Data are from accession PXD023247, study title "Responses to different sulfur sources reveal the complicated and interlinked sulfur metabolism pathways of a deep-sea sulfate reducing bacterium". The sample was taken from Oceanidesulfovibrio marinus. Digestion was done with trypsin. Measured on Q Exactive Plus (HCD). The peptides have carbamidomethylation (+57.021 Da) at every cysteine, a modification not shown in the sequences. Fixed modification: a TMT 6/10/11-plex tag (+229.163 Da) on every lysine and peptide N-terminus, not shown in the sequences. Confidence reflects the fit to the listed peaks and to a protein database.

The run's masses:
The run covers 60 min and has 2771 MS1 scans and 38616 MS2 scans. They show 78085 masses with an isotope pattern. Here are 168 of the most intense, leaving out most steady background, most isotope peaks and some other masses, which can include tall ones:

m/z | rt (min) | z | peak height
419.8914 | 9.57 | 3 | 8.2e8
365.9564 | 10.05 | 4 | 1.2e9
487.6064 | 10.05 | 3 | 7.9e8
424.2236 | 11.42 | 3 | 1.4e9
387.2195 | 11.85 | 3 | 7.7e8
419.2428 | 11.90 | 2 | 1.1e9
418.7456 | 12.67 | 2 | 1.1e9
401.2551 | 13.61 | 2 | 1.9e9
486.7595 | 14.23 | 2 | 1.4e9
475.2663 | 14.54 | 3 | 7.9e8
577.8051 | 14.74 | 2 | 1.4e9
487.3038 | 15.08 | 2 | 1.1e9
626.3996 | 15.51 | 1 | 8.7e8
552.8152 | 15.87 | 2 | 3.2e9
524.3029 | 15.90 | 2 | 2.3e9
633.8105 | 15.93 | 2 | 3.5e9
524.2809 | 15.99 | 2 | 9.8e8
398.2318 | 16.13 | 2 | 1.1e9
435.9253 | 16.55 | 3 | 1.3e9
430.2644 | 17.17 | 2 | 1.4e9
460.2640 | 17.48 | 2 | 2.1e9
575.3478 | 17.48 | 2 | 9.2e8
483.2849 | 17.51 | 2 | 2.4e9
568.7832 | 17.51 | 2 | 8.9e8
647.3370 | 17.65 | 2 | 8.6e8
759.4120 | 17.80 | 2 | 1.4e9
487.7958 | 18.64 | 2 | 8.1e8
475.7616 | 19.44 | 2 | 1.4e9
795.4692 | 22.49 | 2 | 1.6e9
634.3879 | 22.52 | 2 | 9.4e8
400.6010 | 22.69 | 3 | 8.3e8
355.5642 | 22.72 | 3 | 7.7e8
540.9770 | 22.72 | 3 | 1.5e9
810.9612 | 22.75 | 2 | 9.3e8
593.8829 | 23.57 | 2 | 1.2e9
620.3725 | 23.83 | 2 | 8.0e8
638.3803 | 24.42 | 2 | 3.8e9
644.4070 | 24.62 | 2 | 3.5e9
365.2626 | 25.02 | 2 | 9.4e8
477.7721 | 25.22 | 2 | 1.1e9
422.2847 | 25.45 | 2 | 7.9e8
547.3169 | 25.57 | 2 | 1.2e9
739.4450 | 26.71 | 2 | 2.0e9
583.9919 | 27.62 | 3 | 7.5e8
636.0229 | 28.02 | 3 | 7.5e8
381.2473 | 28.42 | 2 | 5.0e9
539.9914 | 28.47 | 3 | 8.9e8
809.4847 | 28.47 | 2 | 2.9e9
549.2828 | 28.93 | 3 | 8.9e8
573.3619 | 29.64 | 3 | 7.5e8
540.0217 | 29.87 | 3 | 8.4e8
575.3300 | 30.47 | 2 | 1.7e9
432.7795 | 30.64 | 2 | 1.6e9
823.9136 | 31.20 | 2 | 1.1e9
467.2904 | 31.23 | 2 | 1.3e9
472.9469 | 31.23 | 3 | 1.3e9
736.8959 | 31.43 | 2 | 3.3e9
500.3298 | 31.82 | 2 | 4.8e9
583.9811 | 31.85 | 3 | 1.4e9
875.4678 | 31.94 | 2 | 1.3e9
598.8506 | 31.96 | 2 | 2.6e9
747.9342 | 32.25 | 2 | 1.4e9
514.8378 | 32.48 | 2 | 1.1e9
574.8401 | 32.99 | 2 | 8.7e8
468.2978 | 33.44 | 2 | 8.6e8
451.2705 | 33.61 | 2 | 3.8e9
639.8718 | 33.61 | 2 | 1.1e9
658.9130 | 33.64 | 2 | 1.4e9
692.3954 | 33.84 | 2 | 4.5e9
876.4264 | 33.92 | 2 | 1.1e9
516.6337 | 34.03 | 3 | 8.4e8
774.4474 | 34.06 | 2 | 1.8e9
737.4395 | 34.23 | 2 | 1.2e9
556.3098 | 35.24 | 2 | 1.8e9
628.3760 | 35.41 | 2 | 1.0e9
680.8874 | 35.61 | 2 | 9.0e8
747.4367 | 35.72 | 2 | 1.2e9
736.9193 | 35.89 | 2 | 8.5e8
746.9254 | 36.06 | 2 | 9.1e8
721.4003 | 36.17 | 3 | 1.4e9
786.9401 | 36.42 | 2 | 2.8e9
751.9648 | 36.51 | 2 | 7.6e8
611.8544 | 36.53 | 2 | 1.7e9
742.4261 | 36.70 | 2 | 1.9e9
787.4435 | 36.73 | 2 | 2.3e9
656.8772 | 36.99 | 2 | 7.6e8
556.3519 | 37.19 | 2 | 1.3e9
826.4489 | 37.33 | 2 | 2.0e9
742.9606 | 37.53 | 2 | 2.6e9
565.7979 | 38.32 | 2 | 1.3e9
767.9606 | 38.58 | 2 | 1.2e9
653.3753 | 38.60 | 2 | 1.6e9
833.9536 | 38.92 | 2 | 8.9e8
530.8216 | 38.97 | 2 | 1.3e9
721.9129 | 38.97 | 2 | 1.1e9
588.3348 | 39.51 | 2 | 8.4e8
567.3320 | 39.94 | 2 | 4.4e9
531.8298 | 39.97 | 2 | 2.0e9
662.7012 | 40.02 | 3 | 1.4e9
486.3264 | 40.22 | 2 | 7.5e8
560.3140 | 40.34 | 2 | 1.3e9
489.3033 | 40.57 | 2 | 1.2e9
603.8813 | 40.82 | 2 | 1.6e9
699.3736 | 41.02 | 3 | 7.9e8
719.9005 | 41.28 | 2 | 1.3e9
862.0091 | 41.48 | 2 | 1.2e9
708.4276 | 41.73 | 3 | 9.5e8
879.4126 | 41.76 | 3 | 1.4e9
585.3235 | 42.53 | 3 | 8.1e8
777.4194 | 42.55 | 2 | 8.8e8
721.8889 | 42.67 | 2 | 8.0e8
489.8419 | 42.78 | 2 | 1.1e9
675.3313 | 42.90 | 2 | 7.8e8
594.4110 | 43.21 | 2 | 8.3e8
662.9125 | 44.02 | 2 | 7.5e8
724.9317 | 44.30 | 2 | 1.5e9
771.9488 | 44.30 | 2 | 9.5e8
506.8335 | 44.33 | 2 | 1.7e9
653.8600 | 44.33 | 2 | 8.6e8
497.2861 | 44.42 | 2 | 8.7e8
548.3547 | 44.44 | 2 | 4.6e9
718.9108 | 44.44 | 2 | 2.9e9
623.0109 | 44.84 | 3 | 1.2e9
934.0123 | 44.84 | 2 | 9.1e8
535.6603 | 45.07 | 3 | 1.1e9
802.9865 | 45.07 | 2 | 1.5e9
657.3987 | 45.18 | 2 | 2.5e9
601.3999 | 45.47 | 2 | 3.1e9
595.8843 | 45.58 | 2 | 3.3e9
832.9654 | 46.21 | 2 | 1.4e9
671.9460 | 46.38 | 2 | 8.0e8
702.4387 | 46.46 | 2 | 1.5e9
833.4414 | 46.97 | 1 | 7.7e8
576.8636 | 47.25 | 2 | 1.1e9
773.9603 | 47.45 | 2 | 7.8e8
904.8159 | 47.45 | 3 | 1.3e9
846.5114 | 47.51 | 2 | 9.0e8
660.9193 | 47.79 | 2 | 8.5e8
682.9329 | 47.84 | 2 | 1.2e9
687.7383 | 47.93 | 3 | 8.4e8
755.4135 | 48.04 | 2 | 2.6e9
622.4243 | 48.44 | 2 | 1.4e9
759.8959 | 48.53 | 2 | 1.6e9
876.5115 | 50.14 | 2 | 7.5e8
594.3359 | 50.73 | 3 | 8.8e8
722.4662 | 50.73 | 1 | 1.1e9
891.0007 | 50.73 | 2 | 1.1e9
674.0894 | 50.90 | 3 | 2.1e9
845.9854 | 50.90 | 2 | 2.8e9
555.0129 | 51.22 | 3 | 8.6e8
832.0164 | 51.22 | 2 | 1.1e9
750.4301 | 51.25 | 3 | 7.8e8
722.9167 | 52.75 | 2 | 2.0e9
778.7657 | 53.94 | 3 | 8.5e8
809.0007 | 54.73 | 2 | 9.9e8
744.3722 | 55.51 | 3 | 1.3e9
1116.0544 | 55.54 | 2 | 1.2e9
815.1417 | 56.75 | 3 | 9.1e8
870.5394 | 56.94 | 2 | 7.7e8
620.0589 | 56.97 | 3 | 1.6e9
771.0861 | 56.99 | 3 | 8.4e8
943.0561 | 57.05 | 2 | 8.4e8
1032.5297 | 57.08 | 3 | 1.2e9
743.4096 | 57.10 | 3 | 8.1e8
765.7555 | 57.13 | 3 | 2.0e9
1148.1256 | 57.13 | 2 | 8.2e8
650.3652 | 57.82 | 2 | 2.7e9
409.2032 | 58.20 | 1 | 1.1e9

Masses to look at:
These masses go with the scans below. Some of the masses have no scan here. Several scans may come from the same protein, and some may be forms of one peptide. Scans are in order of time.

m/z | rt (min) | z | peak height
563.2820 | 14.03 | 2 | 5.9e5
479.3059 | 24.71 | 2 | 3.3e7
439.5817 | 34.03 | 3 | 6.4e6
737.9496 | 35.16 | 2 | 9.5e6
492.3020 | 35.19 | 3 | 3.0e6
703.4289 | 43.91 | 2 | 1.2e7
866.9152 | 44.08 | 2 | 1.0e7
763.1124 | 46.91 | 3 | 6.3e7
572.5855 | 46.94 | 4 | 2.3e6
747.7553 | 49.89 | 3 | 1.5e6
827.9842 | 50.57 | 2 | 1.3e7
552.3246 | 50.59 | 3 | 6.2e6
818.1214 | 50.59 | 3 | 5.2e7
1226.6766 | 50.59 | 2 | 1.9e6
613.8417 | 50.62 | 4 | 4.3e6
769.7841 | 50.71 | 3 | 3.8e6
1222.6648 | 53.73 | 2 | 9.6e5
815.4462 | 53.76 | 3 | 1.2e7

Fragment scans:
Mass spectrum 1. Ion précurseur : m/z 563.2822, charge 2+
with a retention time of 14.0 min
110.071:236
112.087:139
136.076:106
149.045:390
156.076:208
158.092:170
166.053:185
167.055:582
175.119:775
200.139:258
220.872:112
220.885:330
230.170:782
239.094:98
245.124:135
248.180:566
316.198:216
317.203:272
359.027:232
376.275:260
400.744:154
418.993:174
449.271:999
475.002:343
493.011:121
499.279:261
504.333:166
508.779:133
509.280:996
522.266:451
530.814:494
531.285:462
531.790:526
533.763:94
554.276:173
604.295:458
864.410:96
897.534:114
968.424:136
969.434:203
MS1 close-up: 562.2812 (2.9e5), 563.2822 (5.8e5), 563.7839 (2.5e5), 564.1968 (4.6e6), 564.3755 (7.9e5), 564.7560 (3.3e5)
Peaks accounted for:
175.12,y1
522.27,y4
604.30,b3
864.41,b5
158.09,y1-NH3
245.12,y2-NH3
554.28,precursor-H2O++
112.09,imm. R-NH3
136.08,imm. Y
230.17,intact tag
Match: MNEPYSR [90%]

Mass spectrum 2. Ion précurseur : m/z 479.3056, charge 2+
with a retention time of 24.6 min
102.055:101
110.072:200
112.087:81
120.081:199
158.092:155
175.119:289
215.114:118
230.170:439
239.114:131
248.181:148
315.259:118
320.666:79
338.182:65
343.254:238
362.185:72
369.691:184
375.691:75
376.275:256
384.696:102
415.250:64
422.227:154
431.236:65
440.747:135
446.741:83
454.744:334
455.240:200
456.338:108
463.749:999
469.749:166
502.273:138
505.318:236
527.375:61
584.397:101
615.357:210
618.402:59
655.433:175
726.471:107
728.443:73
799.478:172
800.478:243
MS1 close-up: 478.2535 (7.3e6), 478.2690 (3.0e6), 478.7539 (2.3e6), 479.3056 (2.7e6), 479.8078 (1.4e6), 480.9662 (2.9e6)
Peaks accounted for:
175.12,y1
431.24,y5
502.27,y6
615.36,y7
343.25,b1
456.34,b2
527.38,b3
584.40,b4
655.43,b5
726.47,b6
158.09,y1-NH3
215.11,y2-NH3
315.26,a1
112.09,imm. R-NH3
230.17,intact tag
Match: LLAGAAGR [99%]

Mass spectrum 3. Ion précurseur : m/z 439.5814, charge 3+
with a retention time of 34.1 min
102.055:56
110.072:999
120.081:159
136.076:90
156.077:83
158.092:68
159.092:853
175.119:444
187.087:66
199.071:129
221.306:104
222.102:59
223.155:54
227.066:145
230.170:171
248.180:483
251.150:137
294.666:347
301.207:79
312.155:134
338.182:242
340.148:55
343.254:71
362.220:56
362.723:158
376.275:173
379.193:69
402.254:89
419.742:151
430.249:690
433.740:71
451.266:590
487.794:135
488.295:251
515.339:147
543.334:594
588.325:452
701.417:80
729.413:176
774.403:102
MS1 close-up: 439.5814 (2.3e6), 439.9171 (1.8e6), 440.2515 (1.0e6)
Peaks accounted for:
175.12,y1
338.18,y2
451.27,y3
588.33,y4
294.67,y4++
774.40,y5
301.21,b1
430.25,b2
543.33,b3
729.41,b4
433.74,b5++
158.09,y1-NH3
379.19,y5-NH3++
402.25,a2
515.34,a3
701.42,a4
223.16,internal HL-CO
251.15,internal HL
102.06,imm. E
110.07,imm. H
136.08,imm. Y
159.09,imm. W
230.17,intact tag
Match: AEIWHLYR [99%]

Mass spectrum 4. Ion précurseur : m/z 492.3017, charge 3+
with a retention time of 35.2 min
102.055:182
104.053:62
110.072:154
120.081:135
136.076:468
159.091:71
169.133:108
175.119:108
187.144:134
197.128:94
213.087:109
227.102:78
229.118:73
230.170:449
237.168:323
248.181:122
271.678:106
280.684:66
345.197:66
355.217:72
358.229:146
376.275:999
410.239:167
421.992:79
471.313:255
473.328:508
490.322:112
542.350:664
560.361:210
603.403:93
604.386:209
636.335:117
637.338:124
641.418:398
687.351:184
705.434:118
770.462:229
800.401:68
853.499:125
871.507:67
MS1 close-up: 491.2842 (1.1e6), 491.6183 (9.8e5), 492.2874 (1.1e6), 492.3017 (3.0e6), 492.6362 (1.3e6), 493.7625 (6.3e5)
Peaks accounted for:
376.28,y1
604.39,y3
705.43,y4
358.23,b1
471.31,b2
542.35,b3
641.42,b4
770.46,b5
871.51,b6
853.50,b6-H2O
229.12,internal VE
102.06,imm. E
230.17,intact tag
Match: QLAVETLDK [99%]

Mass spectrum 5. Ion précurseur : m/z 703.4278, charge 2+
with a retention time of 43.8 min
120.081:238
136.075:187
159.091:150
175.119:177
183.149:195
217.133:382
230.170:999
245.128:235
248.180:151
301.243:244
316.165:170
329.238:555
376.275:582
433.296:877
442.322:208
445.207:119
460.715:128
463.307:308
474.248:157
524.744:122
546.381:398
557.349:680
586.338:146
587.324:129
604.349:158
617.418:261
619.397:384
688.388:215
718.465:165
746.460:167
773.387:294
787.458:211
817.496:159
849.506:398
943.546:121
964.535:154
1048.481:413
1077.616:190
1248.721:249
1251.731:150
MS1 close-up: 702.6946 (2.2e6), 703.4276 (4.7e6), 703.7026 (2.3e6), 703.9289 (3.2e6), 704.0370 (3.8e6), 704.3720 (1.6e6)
Peaks accounted for:
376.28,y1
463.31,y2
619.40,y4
718.47,y5
849.51,y6
964.54,y7
1077.62,y8
329.24,b1
442.32,b2
557.35,b3
688.39,b4
787.46,b5
943.55,b7
301.24,a1
230.17,intact tag
Match: VLDMVGVSK [99%]
Looks chimeric with: EIDADM[+15.9949]QPFAEALGK, charge 3, m/z 703.70; its peaks: y2 433.30, y3 546.38, b3 587.32, y4 617.42, y5 746.46, b5 773.39, y6 817.50, b7 1048.48

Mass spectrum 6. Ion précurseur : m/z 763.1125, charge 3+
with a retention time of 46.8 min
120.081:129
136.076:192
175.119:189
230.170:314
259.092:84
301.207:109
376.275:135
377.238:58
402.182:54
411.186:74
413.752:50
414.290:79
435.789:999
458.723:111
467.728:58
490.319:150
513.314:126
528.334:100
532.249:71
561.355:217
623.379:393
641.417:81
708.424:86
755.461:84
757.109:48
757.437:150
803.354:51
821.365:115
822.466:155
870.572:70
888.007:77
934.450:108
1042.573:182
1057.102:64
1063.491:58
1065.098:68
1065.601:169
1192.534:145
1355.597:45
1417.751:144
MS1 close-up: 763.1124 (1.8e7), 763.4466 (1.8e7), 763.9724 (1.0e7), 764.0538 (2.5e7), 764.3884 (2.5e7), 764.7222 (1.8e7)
Peaks accounted for:
175.12,y1
513.31,y4
870.57,y5
435.79,y5++
623.38,y8++
301.21,b1
414.29,b2
528.33,b3
641.42,b4
755.46,b5
1042.57,b8
1417.75,b11
888.01,b12++
1057.10,b15++
757.11,precursor-H2O+++
757.44,precursor-NH3+++
120.08,imm. F
230.17,intact tag
Match: ALNLNATDFIDKPLQR [99%]

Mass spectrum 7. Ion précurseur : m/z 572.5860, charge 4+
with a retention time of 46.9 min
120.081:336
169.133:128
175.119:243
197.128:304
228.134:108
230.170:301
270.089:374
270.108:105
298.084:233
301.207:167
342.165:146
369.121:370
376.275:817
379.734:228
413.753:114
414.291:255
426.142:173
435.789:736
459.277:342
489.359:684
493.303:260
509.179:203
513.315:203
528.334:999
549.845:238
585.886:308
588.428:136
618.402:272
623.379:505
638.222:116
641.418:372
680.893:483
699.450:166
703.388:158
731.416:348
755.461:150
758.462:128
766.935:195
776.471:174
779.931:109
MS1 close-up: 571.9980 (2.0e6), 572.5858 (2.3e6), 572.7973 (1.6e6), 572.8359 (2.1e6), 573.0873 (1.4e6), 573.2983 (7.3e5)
The same neutral mass as scan 6, at another charge and at about the same time. The peaks in common include that scan's b2, b3, b4, b5, y1, y4, y5++ and y8++.
Peaks accounted for:
175.12,y1
513.32,y4
435.79,y5++
493.30,y6++
549.85,y7++
623.38,y8++
680.89,y9++
731.42,y10++
766.94,y11++
301.21,b1
414.29,b2
528.33,b3
641.42,b4
755.46,b5
228.13,internal LN
120.08,imm. F
230.17,intact tag
Match: ALNLNATDFIDKPLQR [99%]

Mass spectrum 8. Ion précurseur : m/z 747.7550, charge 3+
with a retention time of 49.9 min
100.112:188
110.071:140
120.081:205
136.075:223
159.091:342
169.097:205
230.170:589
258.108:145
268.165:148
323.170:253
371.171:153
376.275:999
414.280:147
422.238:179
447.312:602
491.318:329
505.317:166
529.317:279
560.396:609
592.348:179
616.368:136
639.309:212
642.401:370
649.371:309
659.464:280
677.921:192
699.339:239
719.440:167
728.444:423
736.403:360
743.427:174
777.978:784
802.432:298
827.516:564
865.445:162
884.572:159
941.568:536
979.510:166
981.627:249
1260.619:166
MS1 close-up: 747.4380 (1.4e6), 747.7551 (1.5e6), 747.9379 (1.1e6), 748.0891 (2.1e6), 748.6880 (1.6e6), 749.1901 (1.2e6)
Peaks accounted for:
376.28,y1
447.31,y2
560.40,y3
659.46,y4
414.28,y6++
884.57,y7
981.63,y8
491.32,y8++
529.32,b3
642.40,b4
802.43,b5
1260.62,b9
169.10,internal PA
268.17,internal PAV
323.17,internal PGPA
422.24,internal PGPAV
159.09,imm. W
230.17,intact tag
Match: DAIICWGTNPGPAVIAK [99%]

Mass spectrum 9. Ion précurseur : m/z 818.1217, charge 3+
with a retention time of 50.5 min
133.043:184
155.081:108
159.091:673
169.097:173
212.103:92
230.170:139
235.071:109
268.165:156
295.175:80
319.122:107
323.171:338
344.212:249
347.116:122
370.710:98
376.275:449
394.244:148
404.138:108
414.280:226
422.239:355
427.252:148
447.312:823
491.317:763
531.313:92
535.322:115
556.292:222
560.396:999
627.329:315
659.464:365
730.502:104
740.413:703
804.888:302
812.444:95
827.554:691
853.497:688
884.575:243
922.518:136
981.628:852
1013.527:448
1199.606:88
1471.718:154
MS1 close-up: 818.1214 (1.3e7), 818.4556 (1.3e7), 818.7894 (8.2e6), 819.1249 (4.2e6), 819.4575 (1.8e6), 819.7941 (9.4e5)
Against scan 8, this peptide measures about 211.10 Da heavier. Shared peaks include scan 8's y1, y2, y3, y4, y6++, y7, y8 and y8++. Moved by the same mass: that scan's b3 to 740.41 (b5 here), b4 to 853.50 (b6 here), b5 to 1013.53 (b7 here), b9 to 1471.72 (b11 here).
Peaks accounted for:
376.28,y1
447.31,y2
560.40,y3
659.46,y4
730.50,y5
827.55,y6
414.28,y6++
884.58,y7
981.63,y8
491.32,y8++
344.21,b1
556.29,b3
627.33,b4
740.41,b5
853.50,b6
1013.53,b7
1199.61,b8
1471.72,b11
812.44,precursor-NH3+++
155.08,internal PG
169.10,internal PA
212.10,internal NP
268.17,internal PAV
319.12,internal CW-CO
323.17,internal PGPA
347.12,internal CW
404.14,internal CWG
422.24,internal PGPAV
535.32,internal PGPAVI
133.04,imm. C(cam)
159.09,imm. W
230.17,intact tag
Match: NPDAIICWGTNPGPAVIAK [99%]

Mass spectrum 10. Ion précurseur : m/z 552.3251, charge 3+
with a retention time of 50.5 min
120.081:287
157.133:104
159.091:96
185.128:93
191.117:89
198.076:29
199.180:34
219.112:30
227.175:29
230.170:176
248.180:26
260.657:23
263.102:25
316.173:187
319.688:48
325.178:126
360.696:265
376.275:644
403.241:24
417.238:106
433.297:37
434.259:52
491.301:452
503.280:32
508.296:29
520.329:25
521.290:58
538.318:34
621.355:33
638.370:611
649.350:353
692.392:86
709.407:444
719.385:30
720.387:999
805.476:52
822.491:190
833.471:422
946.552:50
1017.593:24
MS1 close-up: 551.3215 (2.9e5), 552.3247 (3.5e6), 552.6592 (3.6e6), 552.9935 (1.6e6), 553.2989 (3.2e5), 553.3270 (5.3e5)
Peaks accounted for:
376.28,y1
491.30,y2
638.37,y3
319.69,y3++
709.41,y4
822.49,y5
434.26,b2
521.29,b3
649.35,b4
720.39,b5
833.47,b6
946.55,b7
1017.59,b8
503.28,b3-H2O
621.36,a4
692.39,a5
805.48,a6
157.13,internal AI-CO
185.13,internal AI
191.12,internal AF-CO
199.18,internal IL-CO
219.11,internal AF
227.18,internal IL
263.10,internal FD
120.08,imm. F
230.17,intact tag
Match: GFSQAILAFDK [99%]

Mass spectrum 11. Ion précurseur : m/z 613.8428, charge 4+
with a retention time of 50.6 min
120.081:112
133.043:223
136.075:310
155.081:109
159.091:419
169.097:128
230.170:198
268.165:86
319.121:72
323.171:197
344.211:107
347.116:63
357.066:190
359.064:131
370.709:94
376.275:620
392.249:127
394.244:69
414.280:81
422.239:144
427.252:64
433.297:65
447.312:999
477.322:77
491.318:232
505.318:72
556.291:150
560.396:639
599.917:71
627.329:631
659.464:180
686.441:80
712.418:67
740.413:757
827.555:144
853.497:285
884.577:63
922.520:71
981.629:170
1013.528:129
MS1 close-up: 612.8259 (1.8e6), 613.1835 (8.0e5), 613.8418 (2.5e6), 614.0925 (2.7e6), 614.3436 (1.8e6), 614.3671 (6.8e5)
Same neutral mass as scan 9, in a different charge state and at about the same time. Recurring here: scan 9's y2, y3, y4, y6, y6++, y7, y8 and y8++.
Peaks accounted for:
376.28,y1
447.31,y2
560.40,y3
659.46,y4
827.56,y6
414.28,y6++
884.58,y7
981.63,y8
491.32,y8++
344.21,b1
556.29,b3
627.33,b4
740.41,b5
853.50,b6
1013.53,b7
712.42,a5
155.08,internal PG
169.10,internal PA
268.17,internal PAV
319.12,internal CW-CO
323.17,internal PGPA
347.12,internal CW
422.24,internal PGPAV
133.04,imm. C(cam)
159.09,imm. W
230.17,intact tag
Match: NPDAIICWGTNPGPAVIAK [99%]

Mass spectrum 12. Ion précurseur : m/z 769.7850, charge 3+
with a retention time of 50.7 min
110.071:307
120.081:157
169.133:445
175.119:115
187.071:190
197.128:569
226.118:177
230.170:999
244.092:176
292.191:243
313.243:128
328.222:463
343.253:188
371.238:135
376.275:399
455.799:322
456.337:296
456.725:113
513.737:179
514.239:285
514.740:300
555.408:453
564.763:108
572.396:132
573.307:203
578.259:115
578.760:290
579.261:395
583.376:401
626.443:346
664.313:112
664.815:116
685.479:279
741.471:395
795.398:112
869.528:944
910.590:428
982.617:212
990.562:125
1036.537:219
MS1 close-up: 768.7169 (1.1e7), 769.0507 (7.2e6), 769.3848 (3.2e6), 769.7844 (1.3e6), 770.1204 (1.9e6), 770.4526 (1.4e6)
Peaks accounted for:
328.22,y3
685.48,y4
910.59,y6
455.80,y6++
343.25,b1
456.34,b2
555.41,b3
626.44,b4
741.47,b5
869.53,b6
982.62,b7
990.56,b14++
583.38,internal PQK
230.17,intact tag
Match: LIVADQIADDNPQKPVL [99%]

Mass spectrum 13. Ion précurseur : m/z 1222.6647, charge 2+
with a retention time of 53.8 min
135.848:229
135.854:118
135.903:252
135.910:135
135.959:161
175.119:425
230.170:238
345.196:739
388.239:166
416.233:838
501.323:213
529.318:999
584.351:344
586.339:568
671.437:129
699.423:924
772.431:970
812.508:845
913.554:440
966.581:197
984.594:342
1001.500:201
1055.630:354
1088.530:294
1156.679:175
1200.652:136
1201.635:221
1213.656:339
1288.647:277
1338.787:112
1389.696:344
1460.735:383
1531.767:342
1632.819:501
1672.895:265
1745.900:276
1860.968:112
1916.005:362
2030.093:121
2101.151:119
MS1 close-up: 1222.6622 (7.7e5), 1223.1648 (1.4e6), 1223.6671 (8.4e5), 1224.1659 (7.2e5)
Peaks accounted for:
175.12,y1
584.35,y5
772.43,y7
1001.50,y10
1088.53,y11
1288.65,y13
1389.70,y14
1460.74,y15
1531.77,y16
1632.82,y17
1745.90,y18
1916.01,y20
345.20,b1
416.23,b2
529.32,b3
586.34,b4
699.42,b5
812.51,b6
913.55,b7
984.59,b8
1055.63,b9
1156.68,b10
1672.90,b16
1860.97,b18
966.58,b8-H2O
1338.79,b12-H2O
388.24,a2
501.32,a3
1213.66,precursor-H2O++
230.17,intact tag
Match: DAIGLLTAATSLSGGDTSPQALR [99%]

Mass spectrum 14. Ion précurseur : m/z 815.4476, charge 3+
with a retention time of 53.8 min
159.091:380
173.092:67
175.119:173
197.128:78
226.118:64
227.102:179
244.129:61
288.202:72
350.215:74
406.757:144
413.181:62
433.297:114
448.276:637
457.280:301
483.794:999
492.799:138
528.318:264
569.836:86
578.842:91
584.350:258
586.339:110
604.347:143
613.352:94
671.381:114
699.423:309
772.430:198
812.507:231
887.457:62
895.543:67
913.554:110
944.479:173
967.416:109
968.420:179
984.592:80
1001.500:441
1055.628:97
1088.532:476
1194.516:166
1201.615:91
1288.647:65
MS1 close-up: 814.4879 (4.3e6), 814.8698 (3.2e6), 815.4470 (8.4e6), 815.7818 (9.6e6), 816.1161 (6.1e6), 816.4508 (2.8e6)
Same neutral mass as scan 13, in a different charge state and at about the same time. Shared peaks include scan 13's b8, b9, y1, y5, y7, y10, y11 and y13.
Peaks accounted for:
175.12,y1
288.20,y2
584.35,y5
671.38,y6
772.43,y7
887.46,y8
944.48,y9
1001.50,y10
1088.53,y11
1201.62,y12
1288.65,y13
586.34,b4
699.42,b5
812.51,b6
913.55,b7
984.59,b8
1055.63,b9
895.54,b7-H2O
173.09,internal TA
226.12,internal PQ
244.13,internal TAA
Match: DAIGLLTAATSLSGGDTSPQALR [99%]

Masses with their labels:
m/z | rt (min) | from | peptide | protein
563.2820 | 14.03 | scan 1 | MNEPYSR | Uncharacterized protein (A0ABX6NE65)
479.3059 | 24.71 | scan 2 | LLAGAAGR | Uncharacterized protein (A0ABX6NE65)
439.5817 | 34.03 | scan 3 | AEIWHLYR | mgtE
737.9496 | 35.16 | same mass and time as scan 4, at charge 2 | QLAVETLDK | mgtE
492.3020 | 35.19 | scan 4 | QLAVETLDK | mgtE
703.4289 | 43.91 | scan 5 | VLDMVGVSK | Response regulator (A0A6P1ZLK6)
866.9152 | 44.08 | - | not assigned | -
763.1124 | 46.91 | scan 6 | ALNLNATDFIDKPLQR | Response regulator (A0A6P1ZLK6)
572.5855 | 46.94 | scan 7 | ALNLNATDFIDKPLQR | Response regulator (A0A6P1ZLK6)
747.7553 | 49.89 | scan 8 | DAIICWGTNPGPAVIAK | ABC transporter substrate-binding protein (A0ABX6NF42)
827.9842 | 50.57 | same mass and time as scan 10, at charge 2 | GFSQAILAFDK | Response regulator (A0A6P1ZLK6)
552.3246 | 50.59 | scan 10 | GFSQAILAFDK | Response regulator (A0A6P1ZLK6)
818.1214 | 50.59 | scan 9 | NPDAIICWGTNPGPAVIAK | ABC transporter substrate-binding protein (A0ABX6NF42)
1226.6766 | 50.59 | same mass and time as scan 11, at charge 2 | NPDAIICWGTNPGPAVIAK | ABC transporter substrate-binding protein (A0ABX6NF42)
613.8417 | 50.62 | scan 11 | NPDAIICWGTNPGPAVIAK | ABC transporter substrate-binding protein (A0ABX6NF42)
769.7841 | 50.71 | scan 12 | LIVADQIADDNPQKPVL | ABC transporter substrate-binding protein (A0ABX6NF42)
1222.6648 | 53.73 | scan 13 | DAIGLLTAATSLSGGDTSPQALR | ABC transporter substrate-binding protein (A0ABX6NF42)
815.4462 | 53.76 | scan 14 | DAIGLLTAATSLSGGDTSPQALR | ABC transporter substrate-binding protein (A0ABX6NF42)

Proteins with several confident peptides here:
- Scans 1 and 2: 2 peptides of Uncharacterized protein (E8L03_08115, A0ABX6NE65). These scans cover residues 1-15 of its 375 residues.
- Scans 3 and 4: 2 peptides of Magnesium transporter MgtE (mgtE, A0ABX6NEP2). These scans cover residues 149-156 and 370-378 of its 479 residues.
- Scans 5, 6, 7 and 10: 3 peptides of Response regulator (DQK91_04875, A0A6P1ZLK6). These scans cover residues 90-105, 165-175 and 213-221 of its 239 residues.
- Scans 8, 9, 11, 12, 13 and 14: 4 peptides of ABC transporter substrate-binding protein (E8L03_09810, A0ABX6NF42). These scans cover residues 220-238, 278-294 and 318-340 of its 385 residues.